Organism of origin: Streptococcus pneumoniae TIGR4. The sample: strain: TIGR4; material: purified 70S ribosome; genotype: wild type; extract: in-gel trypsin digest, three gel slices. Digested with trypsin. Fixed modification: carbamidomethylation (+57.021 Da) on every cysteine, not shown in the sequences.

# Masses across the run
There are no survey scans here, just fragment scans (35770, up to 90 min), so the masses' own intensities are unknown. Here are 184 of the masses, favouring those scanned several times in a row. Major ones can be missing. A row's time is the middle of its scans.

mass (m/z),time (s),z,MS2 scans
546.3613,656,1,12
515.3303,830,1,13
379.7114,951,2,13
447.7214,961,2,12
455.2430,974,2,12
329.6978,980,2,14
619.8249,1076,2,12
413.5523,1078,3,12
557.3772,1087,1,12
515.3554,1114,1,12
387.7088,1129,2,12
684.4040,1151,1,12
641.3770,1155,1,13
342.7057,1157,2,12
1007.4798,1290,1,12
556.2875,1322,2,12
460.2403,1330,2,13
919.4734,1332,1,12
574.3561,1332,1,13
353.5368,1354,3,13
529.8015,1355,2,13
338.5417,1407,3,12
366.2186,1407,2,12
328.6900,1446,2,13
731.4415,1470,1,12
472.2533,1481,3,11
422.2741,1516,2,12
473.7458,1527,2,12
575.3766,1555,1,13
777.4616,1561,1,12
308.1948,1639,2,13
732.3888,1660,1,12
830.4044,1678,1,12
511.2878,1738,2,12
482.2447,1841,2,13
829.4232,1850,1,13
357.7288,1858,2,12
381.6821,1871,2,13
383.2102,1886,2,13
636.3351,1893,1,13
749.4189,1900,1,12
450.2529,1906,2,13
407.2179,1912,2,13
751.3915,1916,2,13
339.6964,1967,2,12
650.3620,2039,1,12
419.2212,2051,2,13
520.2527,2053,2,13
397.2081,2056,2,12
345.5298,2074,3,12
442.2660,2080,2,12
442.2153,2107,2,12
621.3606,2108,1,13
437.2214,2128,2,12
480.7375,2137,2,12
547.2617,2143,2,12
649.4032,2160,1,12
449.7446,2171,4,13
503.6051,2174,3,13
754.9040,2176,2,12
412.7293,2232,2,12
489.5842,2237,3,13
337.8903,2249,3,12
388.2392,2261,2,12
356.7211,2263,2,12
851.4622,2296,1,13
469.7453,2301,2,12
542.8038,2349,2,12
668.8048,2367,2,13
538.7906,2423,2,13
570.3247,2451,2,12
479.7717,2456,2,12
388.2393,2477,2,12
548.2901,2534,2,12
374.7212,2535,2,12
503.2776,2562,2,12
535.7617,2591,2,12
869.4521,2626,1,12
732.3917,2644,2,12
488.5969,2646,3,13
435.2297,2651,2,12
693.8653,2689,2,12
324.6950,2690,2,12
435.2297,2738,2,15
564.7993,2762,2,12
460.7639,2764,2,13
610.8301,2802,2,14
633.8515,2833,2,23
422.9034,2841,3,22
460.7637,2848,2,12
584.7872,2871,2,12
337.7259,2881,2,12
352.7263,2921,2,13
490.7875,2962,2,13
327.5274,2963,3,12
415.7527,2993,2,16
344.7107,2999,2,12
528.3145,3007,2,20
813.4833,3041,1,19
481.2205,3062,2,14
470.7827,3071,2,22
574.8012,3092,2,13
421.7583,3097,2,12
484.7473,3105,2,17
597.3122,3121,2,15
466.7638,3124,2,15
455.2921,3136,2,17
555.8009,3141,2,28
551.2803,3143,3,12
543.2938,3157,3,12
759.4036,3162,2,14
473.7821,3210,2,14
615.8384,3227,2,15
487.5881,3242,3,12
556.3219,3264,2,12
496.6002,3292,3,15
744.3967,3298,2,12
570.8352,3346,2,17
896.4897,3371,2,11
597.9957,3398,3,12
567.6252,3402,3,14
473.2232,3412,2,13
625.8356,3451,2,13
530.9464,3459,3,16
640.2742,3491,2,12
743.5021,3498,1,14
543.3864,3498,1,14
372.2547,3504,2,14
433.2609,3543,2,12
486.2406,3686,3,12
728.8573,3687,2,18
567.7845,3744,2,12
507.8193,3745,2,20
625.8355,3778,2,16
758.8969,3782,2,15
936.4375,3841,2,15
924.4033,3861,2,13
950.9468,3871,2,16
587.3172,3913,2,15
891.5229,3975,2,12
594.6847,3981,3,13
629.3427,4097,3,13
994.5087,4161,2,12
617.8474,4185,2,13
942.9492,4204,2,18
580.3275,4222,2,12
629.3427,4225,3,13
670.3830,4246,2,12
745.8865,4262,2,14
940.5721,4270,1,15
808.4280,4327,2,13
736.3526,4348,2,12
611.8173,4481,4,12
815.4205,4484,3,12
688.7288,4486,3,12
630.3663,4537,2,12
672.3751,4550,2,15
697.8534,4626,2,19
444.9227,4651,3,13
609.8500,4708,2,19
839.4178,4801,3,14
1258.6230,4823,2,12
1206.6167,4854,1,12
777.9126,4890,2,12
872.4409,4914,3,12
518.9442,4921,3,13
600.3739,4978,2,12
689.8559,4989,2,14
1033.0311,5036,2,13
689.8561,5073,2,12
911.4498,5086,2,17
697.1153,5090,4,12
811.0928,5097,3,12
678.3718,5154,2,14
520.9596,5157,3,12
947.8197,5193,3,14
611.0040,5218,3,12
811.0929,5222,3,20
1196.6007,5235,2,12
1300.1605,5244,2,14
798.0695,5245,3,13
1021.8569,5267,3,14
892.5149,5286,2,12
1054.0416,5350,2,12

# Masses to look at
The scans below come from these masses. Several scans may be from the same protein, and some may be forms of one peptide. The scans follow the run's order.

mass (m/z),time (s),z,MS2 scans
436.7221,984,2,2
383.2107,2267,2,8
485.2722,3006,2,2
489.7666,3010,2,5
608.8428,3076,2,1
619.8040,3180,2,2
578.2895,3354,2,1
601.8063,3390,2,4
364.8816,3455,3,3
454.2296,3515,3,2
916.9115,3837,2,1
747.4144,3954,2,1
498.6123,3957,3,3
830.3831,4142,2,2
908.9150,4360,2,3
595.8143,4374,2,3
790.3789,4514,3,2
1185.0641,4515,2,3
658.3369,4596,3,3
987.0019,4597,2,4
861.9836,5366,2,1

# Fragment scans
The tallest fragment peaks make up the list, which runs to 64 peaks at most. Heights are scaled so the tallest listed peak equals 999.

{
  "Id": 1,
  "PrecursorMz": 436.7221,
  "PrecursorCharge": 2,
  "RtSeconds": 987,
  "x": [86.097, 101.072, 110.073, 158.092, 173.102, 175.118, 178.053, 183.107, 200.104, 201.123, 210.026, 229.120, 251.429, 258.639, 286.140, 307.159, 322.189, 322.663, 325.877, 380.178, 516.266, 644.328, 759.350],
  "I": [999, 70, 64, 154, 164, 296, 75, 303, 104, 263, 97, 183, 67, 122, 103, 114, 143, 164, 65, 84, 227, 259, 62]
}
Peak identities:
m/z 175.118: y1 +R
m/z 322.189: y2 +F
m/z 516.266: y4 +GH
m/z 258.639: y4²⁺
m/z 644.328: y6 +GA
m/z 322.663: y6²⁺
m/z 759.350: y7 +D
m/z 380.178: y7²⁺
m/z 229.120: b2 +LD
m/z 286.140: b3 +G
m/z 158.092: y1-NH3
m/z 201.123: a2
m/z 86.097: Imm-L/I
m/z 110.073: Imm-H
First choice: LDGAGHFR (prob. 99%)
Source protein: Maltodextrin transport system permease protein MalD (malD, P0A4N3)

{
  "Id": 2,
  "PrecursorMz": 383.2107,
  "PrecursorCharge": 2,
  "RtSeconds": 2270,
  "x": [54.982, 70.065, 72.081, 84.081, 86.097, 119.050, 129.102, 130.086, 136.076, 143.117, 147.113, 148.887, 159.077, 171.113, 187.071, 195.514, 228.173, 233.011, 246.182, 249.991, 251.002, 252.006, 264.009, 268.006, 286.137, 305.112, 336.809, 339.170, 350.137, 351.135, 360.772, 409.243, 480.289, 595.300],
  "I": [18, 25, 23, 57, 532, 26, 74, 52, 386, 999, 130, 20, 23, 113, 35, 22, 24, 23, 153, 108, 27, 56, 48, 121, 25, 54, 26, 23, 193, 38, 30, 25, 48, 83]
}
Peak identities:
m/z 147.113: y1 +K
m/z 246.182: y2 +V
m/z 409.243: y3 +Y
m/z 480.289: y4 +A
m/z 595.300: y5 +D
m/z 171.113: b2 +GL
m/z 286.137: b3 +D
m/z 129.102: y1-H2O
m/z 130.086: y1-NH3
m/z 228.173: y2-H2O
m/z 339.170: b4-H2O
m/z 143.117: a2
m/z 159.077: internal DA-CO
m/z 187.071: internal DA
m/z 350.137: internal DAY
m/z 72.081: Imm-V
m/z 84.081: Imm-K-NH3
m/z 86.097: Imm-L/I
m/z 136.076: Imm-Y
First choice: GLDAYVK (prob. 98%)
Source protein: Oligopeptide-binding protein AliA (aliA, P35592)

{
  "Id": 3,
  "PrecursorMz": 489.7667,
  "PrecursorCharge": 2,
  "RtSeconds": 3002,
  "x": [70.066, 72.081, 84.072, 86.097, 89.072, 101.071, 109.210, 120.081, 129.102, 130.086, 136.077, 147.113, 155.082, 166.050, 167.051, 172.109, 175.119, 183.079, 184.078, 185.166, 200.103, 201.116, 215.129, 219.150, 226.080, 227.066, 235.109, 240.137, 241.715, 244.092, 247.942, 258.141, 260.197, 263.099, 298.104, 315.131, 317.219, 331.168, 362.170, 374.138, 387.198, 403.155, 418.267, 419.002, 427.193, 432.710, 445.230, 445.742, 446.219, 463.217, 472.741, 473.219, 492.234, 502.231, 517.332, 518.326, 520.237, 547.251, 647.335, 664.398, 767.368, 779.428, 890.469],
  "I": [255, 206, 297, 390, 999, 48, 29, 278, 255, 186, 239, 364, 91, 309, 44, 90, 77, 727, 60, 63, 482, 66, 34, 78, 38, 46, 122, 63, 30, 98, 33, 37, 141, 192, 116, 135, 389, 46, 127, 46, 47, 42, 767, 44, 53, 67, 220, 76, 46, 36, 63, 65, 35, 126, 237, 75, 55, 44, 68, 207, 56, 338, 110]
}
Peak identities:
m/z 147.113: y1 +K
m/z 260.197: y2 +L
m/z 317.219: y3 +G
m/z 418.267: y4 +T
m/z 517.332: y5 +V
m/z 664.398: y6 +F
m/z 779.428: y7 +D
m/z 200.103: b2 +AQ
m/z 315.131: b3 +D
m/z 129.102: y1-H2O
m/z 130.086: y1-NH3
m/z 890.469: y8-NH3
m/z 183.079: b2-NH3
m/z 298.104: b3-NH3
m/z 172.109: a2
m/z 244.092: internal QD
m/z 362.170: internal DFV
m/z 463.217: internal DFVT
m/z 72.081: Imm-V
m/z 86.097: Imm-L/I
m/z 101.071: Imm-Q
m/z 120.081: Imm-F
First choice: AQDFVTGLK (prob. 90%); AQDFVTGIK (prob. 10%)
Leucine and isoleucine cannot be told apart here.
Source protein: Oligopeptide-binding protein AliA (aliA, P35592)

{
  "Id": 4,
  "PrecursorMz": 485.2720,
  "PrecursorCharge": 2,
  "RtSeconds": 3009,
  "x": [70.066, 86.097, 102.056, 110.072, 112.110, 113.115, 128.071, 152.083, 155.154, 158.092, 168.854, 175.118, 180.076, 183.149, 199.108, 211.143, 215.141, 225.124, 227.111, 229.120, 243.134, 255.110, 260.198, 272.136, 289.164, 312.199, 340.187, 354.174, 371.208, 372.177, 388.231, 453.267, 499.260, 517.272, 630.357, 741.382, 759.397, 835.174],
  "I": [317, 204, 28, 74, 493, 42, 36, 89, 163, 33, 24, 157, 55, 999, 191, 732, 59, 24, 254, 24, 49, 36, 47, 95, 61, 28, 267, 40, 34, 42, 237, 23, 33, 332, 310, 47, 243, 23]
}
Peak identities:
m/z 175.118: y1 +R
m/z 517.272: y4 +DNI
m/z 630.357: y5 +I
m/z 243.134: b2 +EL
m/z 340.187: b3 +P
m/z 453.267: b4 +I
m/z 158.092: y1-NH3
m/z 499.260: y4-H2O
m/z 225.124: b2-H2O
m/z 102.056: a1
m/z 215.141: a2
m/z 70.066: Imm-P
m/z 86.097: Imm-L/I
First choice: ELPIDNIR (prob. 95%)
Source protein: Lactose phosphotransferase system repressor (lacR-2, A0A0H2UQ38)

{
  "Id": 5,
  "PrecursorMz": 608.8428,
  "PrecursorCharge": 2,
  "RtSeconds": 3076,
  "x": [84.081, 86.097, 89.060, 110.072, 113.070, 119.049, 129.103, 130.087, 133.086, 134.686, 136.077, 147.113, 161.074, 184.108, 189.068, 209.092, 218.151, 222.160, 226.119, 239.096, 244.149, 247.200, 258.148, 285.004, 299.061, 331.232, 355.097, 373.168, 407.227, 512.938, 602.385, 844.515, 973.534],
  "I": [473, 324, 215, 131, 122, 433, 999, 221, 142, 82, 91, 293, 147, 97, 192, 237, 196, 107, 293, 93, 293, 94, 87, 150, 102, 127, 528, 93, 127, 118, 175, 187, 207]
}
Peak identities:
m/z 147.113: y1 +K
m/z 218.151: y2 +A
m/z 331.232: y3 +L
m/z 602.385: y6 +GTI
m/z 844.515: y8 +EI
m/z 373.168: b3 +DKE
m/z 129.103: y1-H2O
m/z 130.087: y1-NH3
m/z 226.119: b2-H2O
m/z 84.081: Imm-K-NH3
m/z 86.097: Imm-L/I
First choice: DKEEIGTILAK (prob. 99%)
Source protein: NADP-dependent glyceraldehyde-3-phosphate dehydrogenase (gapN, A0A0H2UQ00)

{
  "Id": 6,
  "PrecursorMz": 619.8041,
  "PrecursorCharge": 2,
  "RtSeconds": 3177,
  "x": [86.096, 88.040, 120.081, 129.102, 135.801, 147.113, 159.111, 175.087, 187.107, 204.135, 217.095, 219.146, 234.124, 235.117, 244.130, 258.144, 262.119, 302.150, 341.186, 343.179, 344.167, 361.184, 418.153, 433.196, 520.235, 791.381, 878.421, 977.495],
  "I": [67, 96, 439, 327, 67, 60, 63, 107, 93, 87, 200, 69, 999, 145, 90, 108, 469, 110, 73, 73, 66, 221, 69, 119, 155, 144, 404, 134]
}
Peak identities:
m/z 204.135: y2 +KG
m/z 433.196: y5 +GGD
m/z 520.235: y6 +S
m/z 791.381: y9 +GLT
m/z 878.421: y10 +S
m/z 977.495: y11 +V
m/z 262.119: b2 +NF
m/z 361.184: b3 +V
m/z 187.107: y2-NH3
m/z 343.179: b3-H2O
m/z 234.124: a2
m/z 244.130: internal DK
m/z 258.144: internal SGL
m/z 86.096: Imm-L/I
m/z 88.040: Imm-D
m/z 120.081: Imm-F
First choice: NFVSGLTSGGDKG (prob. 99%)
Source protein: Maltodextrin transport system permease protein MalD (malD, P0A4N3)

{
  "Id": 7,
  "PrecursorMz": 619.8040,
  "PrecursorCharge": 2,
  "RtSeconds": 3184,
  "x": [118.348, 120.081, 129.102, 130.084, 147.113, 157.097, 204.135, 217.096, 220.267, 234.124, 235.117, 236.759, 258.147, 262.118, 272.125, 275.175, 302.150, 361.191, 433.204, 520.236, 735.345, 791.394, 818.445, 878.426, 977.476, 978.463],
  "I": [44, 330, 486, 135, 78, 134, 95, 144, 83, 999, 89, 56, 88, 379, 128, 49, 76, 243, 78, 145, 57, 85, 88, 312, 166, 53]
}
The same precursor as scan 6 and at about the same time. The peaks in common include scan 6's b2, b3, y2, y5, y6, y9, y10 and y11.
Peak identities:
m/z 204.135: y2 +KG
m/z 433.204: y5 +GGD
m/z 520.236: y6 +S
m/z 791.394: y9 +GLT
m/z 878.426: y10 +S
m/z 977.476: y11 +V
m/z 262.118: b2 +NF
m/z 361.191: b3 +V
m/z 234.124: a2
m/z 258.147: internal SGL
m/z 120.081: Imm-F
First choice: NFVSGLTSGGDKG (prob. 99%)
Source protein: Maltodextrin transport system permease protein MalD (malD, P0A4N3)

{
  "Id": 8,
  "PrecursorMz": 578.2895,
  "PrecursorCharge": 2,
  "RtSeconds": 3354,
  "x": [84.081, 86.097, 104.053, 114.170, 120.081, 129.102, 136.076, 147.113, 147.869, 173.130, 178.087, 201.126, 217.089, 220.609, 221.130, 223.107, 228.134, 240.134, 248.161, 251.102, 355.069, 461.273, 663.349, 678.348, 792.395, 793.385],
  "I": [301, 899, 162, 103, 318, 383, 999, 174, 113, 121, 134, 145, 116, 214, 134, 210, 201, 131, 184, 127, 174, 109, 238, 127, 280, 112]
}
Peak identities:
m/z 147.113: y1 +K
m/z 461.273: y4 +TNV
m/z 663.349: y6 +AM
m/z 792.395: y7 +E
m/z 251.102: b2 +YS
m/z 129.102: y1-H2O
m/z 223.107: a2
m/z 84.081: Imm-K-NH3
m/z 86.097: Imm-L/I
m/z 104.053: Imm-M
m/z 136.076: Imm-Y
First choice: YSIEAMTNVK (prob. 99%)
Source protein: NADP-dependent glyceraldehyde-3-phosphate dehydrogenase (gapN, A0A0H2UQ00)

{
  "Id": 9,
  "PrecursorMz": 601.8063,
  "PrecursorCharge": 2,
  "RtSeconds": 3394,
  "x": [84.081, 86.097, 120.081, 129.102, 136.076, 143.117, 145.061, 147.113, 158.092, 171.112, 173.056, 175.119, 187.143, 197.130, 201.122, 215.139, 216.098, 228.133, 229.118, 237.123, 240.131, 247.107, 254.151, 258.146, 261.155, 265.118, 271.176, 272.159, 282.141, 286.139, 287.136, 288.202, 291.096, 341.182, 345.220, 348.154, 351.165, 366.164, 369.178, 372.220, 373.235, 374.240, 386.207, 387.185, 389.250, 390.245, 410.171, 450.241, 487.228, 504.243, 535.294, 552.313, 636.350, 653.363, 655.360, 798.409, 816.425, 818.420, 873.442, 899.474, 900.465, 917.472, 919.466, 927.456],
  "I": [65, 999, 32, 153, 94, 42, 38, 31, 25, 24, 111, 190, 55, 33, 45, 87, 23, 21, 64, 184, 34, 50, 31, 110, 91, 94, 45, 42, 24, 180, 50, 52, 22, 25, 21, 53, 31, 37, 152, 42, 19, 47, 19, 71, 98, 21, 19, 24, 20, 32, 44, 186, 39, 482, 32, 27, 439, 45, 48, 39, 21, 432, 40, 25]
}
Peak identities:
m/z 175.119: y1 +R
m/z 288.202: y2 +I
m/z 389.250: y3 +T
m/z 552.313: y4 +Y
m/z 653.363: y5 +T
m/z 816.425: y6 +Y
m/z 917.472: y7 +T
m/z 173.056: b2 +DG
m/z 286.139: b3 +L
m/z 387.185: b4 +T
m/z 158.092: y1-NH3
m/z 271.176: y2-NH3
m/z 372.220: y3-NH3
m/z 798.409: y6-H2O
m/z 369.178: b4-H2O
m/z 145.061: a2
m/z 258.146: a3
m/z 143.117: internal GL-CO
m/z 171.112: internal GL
m/z 187.143: internal LT-CO
m/z 197.130: internal LT-H2O
m/z 215.139: internal LT
m/z 237.123: internal TY-CO
m/z 247.107: internal TY-H2O
m/z 254.151: internal GLT-H2O
m/z 265.118: internal TY
m/z 272.159: internal GLT
m/z 348.154: internal TYT-H2O
m/z 366.164: internal TYT
m/z 86.097: Imm-L/I
m/z 136.076: Imm-Y
First choice: DGLTYTYTIR (prob. 99%)
Source protein: Oligopeptide-binding protein AliA (aliA, P35592)

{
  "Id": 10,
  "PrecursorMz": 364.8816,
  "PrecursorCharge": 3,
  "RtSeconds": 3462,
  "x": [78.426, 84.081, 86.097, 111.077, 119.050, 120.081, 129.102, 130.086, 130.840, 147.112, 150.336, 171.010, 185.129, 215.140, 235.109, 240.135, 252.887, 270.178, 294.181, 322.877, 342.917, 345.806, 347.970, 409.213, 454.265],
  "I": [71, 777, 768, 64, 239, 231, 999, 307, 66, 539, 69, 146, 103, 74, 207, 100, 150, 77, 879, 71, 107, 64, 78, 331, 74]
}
Peak identities: no assignments
First choice: not identified

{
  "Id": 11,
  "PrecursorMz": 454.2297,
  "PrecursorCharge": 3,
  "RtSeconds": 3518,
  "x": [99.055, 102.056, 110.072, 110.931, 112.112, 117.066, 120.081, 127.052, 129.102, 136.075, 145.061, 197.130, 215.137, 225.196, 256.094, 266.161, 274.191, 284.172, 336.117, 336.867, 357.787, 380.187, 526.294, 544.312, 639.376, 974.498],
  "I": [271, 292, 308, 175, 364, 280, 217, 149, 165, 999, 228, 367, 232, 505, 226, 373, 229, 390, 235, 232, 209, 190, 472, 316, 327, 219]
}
Peak identities:
m/z 284.172: y2 +HK
m/z 526.294: y4 +IE
m/z 639.376: y5 +I
m/z 974.498: y8 +GDY
m/z 145.061: b2 +GS
m/z 129.102: y1-H2O
m/z 266.161: y2-H2O
m/z 127.052: b2-H2O
m/z 256.094: b3-H2O
m/z 117.066: a2
m/z 336.117: internal GDY
m/z 102.056: Imm-E
m/z 110.072: Imm-H
m/z 136.075: Imm-Y
First choice: GSEIGDYIIEHK (prob. 90%)
Source protein: NADP-dependent glyceraldehyde-3-phosphate dehydrogenase (gapN, A0A0H2UQ00)

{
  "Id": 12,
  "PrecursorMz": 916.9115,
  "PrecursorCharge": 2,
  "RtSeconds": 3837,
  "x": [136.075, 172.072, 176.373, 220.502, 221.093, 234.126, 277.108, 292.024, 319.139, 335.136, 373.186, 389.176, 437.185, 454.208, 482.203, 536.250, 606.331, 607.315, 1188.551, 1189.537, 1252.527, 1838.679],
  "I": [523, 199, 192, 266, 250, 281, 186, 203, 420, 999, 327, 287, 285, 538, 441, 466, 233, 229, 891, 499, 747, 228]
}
Peak identities:
m/z 606.331: y5
m/z 1252.527: y11
m/z 221.093: b2 +YG
m/z 335.136: b3 +N
m/z 482.203: b4 +F
m/z 1188.551: y11-CH4SO
m/z 454.208: a4
m/z 319.139: internal GNF
m/z 373.186: internal WSV
m/z 136.075: Imm-Y
First choice: YGNFVPSM(+15.99)AEDWSVSK (prob. 90%)
Source protein: Oligopeptide-binding protein AliA (aliA, P35592)

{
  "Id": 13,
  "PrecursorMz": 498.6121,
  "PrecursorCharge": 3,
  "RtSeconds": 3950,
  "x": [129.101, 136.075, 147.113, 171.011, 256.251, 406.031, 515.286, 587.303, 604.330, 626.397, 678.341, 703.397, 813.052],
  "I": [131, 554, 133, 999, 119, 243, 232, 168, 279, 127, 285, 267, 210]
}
Peak identities:
m/z 147.113: y1 +K
m/z 604.330: y5
m/z 703.397: y6 +V
m/z 515.286: b5
m/z 678.341: b6 +Y
m/z 129.101: y1-H2O
m/z 587.303: y5-NH3
m/z 136.075: Imm-Y
First choice: KSDALYLVQESIK (prob. 90%)
Source protein: Oligopeptide-binding protein AliA (aliA, P35592)

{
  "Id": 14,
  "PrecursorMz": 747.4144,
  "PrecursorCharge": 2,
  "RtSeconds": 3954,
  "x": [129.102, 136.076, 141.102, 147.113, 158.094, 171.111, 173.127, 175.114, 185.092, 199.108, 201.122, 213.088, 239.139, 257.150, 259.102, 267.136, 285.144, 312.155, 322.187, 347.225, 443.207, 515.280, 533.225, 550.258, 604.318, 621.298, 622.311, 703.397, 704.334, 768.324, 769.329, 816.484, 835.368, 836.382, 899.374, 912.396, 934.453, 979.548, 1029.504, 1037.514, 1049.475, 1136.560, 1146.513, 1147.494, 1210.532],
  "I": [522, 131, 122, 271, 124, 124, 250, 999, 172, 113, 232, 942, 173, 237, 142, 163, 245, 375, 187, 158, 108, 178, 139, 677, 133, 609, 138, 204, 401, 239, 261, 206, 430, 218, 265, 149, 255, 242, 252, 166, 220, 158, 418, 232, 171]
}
Same neutral mass as scan 13, at another charge and at about the same time. Shared peaks include scan 13's b5, y1 and y6.
Peak identities:
m/z 147.113: y1 +K
m/z 347.225: y3 +SI
m/z 703.397: y6 +VQE
m/z 816.484: y7 +L
m/z 979.548: y8 +Y
m/z 515.280: b5
m/z 129.102: y1-H2O
m/z 199.108: b2-NH3
m/z 136.076: Imm-Y
First choice: KSDALYLVQESIK (prob. 90%)
Source protein: Oligopeptide-binding protein AliA (aliA, P35592)

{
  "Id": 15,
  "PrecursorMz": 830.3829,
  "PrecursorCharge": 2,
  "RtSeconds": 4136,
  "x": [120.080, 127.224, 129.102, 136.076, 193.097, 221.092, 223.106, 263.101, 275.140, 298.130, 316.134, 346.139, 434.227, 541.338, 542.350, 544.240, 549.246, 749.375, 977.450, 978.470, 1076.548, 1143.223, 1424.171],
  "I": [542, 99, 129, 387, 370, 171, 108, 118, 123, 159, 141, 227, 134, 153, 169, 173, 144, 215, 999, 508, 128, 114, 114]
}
Peak identities:
m/z 434.227: y4
m/z 549.246: y5 +D
m/z 749.375: y7 +SL
m/z 977.450: y9 +PM
m/z 1076.548: y10 +V
m/z 221.092: b2 +GY
m/z 129.102: y1-H2O
m/z 193.097: a2
m/z 263.101: internal FD
m/z 316.134: internal PMS
m/z 544.240: internal PMSLD
m/z 120.080: Imm-F
m/z 136.076: Imm-Y
First choice: GYFDTVPMSLDESAK (prob. 90%)
Source protein: Maltodextrin transport system permease protein MalD (malD, P0A4N3)

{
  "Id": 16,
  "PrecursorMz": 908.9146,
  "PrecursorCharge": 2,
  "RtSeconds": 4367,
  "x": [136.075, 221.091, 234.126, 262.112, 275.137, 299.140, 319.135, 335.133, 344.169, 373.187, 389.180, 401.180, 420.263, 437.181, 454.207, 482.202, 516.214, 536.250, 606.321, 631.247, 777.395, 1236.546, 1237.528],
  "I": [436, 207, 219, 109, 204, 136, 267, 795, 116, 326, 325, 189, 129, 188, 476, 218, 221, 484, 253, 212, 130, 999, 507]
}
Against scan 12, this peptide measures about 15.99 Da lighter. Shared peaks include scan 12's b2, b3, b4 and y5. Moved by the same mass: scan 12's y11 to 1236.546.
Peak identities:
m/z 606.321: y5
m/z 1236.546: y11
m/z 221.091: b2 +YG
m/z 335.133: b3 +N
m/z 482.202: b4 +F
m/z 454.207: a4
m/z 373.187: internal WSV
m/z 136.075: Imm-Y
First choice: YGNFVPSMAEDWSVSK (prob. 90%)
Source protein: Oligopeptide-binding protein AliA (aliA, P35592)

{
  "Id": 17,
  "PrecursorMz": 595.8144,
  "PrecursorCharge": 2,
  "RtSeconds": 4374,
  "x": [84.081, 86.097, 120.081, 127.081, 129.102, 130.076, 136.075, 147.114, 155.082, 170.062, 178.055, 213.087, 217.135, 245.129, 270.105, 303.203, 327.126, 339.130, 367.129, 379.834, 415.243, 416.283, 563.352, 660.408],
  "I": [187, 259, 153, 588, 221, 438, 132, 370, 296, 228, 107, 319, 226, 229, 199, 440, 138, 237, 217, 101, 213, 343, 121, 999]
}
Peak identities:
m/z 147.114: y1 +K
m/z 303.203: y3 +GV
m/z 416.283: y4 +L
m/z 563.352: y5 +F
m/z 660.408: y6 +P
m/z 155.082: b2 +GP
m/z 270.105: b3 +D
m/z 129.102: y1-H2O
m/z 367.129: b4-NH3
m/z 213.087: internal PD
m/z 217.135: internal FP-CO
m/z 245.129: internal FP
m/z 84.081: Imm-K-NH3
m/z 86.097: Imm-L/I
m/z 120.081: Imm-F
First choice: GPDNFPFLGVK (prob. 99%)
Source protein: NADP-dependent glyceraldehyde-3-phosphate dehydrogenase (gapN, A0A0H2UQ00)

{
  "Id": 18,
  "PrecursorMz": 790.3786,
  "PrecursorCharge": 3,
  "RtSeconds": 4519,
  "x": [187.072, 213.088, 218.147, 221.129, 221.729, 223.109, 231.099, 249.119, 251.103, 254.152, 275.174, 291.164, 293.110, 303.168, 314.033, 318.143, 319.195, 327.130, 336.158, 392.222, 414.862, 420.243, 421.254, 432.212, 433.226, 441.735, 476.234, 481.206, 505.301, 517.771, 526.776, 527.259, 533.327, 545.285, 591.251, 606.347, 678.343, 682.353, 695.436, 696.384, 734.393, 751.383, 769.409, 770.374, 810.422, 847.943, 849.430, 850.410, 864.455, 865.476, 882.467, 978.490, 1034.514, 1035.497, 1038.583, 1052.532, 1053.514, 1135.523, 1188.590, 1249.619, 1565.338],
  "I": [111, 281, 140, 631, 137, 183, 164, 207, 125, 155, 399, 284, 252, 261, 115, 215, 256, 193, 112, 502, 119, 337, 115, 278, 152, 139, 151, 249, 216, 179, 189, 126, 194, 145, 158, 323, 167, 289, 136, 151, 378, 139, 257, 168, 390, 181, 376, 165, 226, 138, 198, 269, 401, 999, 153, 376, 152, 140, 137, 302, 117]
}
Peak identities:
m/z 218.147: y2 +AK
m/z 319.195: y3 +T
m/z 420.243: y4 +T
m/z 533.327: y5 +L
m/z 696.384: y6 +Y
m/z 810.422: y7 +N
m/z 1249.619: y11
m/z 249.119: b2 +TF
m/z 336.158: b3 +S
m/z 318.143: b3-H2O
m/z 481.206: b4-H2O
m/z 221.129: a2
First choice: TFSYIYETDPDNLNYLTTAK (prob. 90%)
Source protein: Oligopeptide-binding protein AliA (aliA, P35592)

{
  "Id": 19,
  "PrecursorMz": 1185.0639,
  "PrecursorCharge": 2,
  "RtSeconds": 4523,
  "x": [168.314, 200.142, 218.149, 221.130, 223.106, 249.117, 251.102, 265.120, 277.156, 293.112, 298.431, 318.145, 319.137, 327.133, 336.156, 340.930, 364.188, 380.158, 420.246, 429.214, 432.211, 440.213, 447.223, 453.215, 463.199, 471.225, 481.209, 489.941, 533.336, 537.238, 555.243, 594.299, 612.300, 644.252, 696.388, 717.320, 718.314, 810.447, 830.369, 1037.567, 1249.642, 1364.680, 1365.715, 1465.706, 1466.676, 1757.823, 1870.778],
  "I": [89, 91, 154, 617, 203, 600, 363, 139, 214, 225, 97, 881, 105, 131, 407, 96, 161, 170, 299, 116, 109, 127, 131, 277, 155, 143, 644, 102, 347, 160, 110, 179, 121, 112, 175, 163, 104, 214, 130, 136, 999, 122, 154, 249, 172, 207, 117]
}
Same neutral mass as scan 18, at another charge and at about the same time. The peaks in common include that scan's b3, y2, y4, y5, y6 and y11.
Peak identities:
m/z 218.149: y2 +AK
m/z 420.246: y4 +TT
m/z 533.336: y5 +L
m/z 696.388: y6 +Y
m/z 810.447: y7 +N
m/z 1037.567: y9 +NL
m/z 1249.642: y11 +PD
m/z 1364.680: y12 +D
m/z 1465.706: y13 +T
m/z 1757.823: y15 +YE
m/z 336.156: b3 +TFS
m/z 612.300: b5 +YI
m/z 200.142: y2-H2O
m/z 318.145: b3-H2O
m/z 481.209: b4-H2O
m/z 594.299: b5-H2O
m/z 221.130: a2
m/z 251.102: internal SY
m/z 265.120: internal YE-CO
m/z 277.156: internal YI
m/z 293.112: internal YE
m/z 327.133: internal PDN
m/z 364.188: internal SYI
m/z 440.213: internal PDNL
m/z 717.320: internal PDNLNY
First choice: TFSYIYETDPDNLNYLTTAK (prob. 99%)
Source protein: Oligopeptide-binding protein AliA (aliA, P35592)

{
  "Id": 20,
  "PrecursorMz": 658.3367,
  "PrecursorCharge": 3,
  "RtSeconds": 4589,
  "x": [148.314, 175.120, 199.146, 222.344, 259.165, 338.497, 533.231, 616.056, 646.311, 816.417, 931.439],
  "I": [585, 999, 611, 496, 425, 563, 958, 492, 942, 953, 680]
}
Peak identities:
m/z 175.120: y1 +R
m/z 533.231: y4 +END
m/z 646.311: y5 +L
m/z 816.417: y7 +GL
m/z 931.439: y8 +D
First choice: AATANITSNVVDGLLENDR (prob. 90%)
Source protein: Oligopeptide-binding protein AliA (aliA, P35592)

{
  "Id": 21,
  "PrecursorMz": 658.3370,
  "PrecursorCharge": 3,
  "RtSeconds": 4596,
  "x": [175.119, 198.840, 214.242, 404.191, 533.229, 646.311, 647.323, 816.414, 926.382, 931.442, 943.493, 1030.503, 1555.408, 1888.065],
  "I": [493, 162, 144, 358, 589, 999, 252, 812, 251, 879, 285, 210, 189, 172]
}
The same precursor as scan 20 and at about the same time. Shared peaks include that scan's y1, y4, y5, y7 and y8.
Peak identities:
m/z 175.119: y1 +R
m/z 404.191: y3 +ND
m/z 533.229: y4 +E
m/z 646.311: y5 +L
m/z 816.414: y7 +GL
m/z 931.442: y8 +D
m/z 1030.503: y9 +V
m/z 943.493: b10
First choice: AATANITSNVVDGLLENDR (prob. 90%)
Source protein: Oligopeptide-binding protein AliA (aliA, P35592)

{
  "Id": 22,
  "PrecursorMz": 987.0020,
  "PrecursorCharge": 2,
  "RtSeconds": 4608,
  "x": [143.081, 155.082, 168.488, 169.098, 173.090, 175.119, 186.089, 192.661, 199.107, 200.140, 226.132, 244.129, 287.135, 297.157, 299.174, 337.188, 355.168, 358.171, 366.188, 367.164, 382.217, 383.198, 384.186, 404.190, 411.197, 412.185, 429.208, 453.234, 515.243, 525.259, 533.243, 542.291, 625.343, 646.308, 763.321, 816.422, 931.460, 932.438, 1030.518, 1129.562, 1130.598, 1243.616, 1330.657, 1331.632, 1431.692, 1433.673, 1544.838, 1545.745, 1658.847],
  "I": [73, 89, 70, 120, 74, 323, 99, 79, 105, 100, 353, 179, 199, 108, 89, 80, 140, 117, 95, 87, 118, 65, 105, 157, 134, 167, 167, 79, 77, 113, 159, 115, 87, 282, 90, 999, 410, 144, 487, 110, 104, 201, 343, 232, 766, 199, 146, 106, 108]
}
The same neutral mass as scan 21, in a different charge state and at about the same time. The peaks in common include that scan's y1, y3, y5, y7, y8 and y9.
Peak identities:
m/z 175.119: y1 +R
m/z 404.190: y3 +ND
m/z 646.308: y5 +LE
m/z 816.422: y7 +GL
m/z 931.460: y8 +D
m/z 1030.518: y9 +V
m/z 1243.616: y11 +NV
m/z 1330.657: y12 +S
m/z 1431.692: y13 +T
m/z 1658.847: y15 +NI
m/z 143.081: b2 +AA
m/z 244.129: b3 +T
m/z 429.208: b5 +AN
m/z 542.291: b6 +I
m/z 297.157: b4-H2O
m/z 411.197: b5-H2O
m/z 412.185: b5-NH3
m/z 525.259: b6-NH3
m/z 155.082: internal AT-H2O
m/z 173.090: internal AT
m/z 287.135: internal TAN
m/z 299.174: internal ANI
m/z 358.171: internal ATAN
First choice: AATANITSNVVDGLLENDR (prob. 99%)
Source protein: Oligopeptide-binding protein AliA (aliA, P35592)

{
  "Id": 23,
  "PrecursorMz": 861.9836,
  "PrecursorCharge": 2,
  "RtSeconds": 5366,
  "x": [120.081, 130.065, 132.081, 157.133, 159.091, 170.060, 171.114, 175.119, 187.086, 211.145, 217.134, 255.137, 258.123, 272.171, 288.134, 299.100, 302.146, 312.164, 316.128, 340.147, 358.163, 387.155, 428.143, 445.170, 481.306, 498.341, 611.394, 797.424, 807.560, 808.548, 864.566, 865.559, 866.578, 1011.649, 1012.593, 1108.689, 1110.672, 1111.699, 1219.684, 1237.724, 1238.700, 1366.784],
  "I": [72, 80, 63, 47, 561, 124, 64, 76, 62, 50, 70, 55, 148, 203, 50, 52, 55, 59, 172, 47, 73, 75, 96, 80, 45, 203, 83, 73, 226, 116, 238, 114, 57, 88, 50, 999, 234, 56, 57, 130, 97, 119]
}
Peak identities:
m/z 175.119: y1 +R
m/z 498.341: y4 +PII
m/z 807.560: y7 +PVL
m/z 864.566: y8 +G
m/z 1011.649: y9 +F
m/z 1108.689: y10 +P
m/z 1237.724: y11 +E
m/z 1366.784: y12 +E
m/z 171.114: b2 +VA
m/z 481.306: y4-NH3
m/z 211.145: internal LP
m/z 258.123: internal AW
m/z 288.134: internal WE-CO
m/z 316.128: internal WE
m/z 445.170: internal WEE
m/z 120.081: Imm-F
m/z 159.091: Imm-W
First choice: VAWEEPFGPVLPIIR (prob. 99%)
Source protein: NADP-dependent glyceraldehyde-3-phosphate dehydrogenase (gapN, A0A0H2UQ00)

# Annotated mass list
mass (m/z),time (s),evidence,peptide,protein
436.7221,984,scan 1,LDGAGHFR,malD
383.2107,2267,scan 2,GLDAYVK,aliA
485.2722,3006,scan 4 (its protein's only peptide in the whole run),ELPIDNIR,lacR-2 (rests on one peptide)
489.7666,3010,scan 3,AQDFVTGLK,aliA
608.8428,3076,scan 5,DKEEIGTILAK,gapN
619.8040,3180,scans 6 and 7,NFVSGLTSGGDKG,malD
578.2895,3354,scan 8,YSIEAMTNVK,gapN
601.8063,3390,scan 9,DGLTYTYTIR,aliA
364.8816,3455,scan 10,no label,-
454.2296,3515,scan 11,GSEIGDYIIEHK,gapN
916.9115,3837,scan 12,YGNFVPSM(+15.99)AEDWSVSK,aliA
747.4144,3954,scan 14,KSDALYLVQESIK,aliA
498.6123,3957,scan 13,KSDALYLVQESIK,aliA
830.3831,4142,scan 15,GYFDTVPMSLDESAK,malD
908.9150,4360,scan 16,YGNFVPSMAEDWSVSK,aliA
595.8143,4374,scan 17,GPDNFPFLGVK,gapN
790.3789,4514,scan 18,TFSYIYETDPDNLNYLTTAK,aliA
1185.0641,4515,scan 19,TFSYIYETDPDNLNYLTTAK,aliA
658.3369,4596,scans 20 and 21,AATANITSNVVDGLLENDR,aliA
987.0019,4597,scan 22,AATANITSNVVDGLLENDR,aliA
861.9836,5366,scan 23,VAWEEPFGPVLPIIR,gapN

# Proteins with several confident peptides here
- Scans 1, 6, 7 and 15: 3 peptides of Maltodextrin transport system permease protein MalD (malD, P0A4N3). These scans cover residues 162-184 and 268-280 of its 280 residues.
- Scans 2, 3, 9, 12, 13, 14, 16, 18, 19, 20, 21 and 22: 7 peptides of Oligopeptide-binding protein AliA (aliA, P35592). These scans cover residues 35-99, 117-125 and 131-150 of its 660 residues.
- Scans 5, 8, 11, 17 and 23: 5 peptides of NADP-dependent glyceraldehyde-3-phosphate dehydrogenase (gapN, A0A0H2UQ00). These scans cover residues 77-87, 209-220, 372-386, 437-447 and 458-467 of its 474 residues.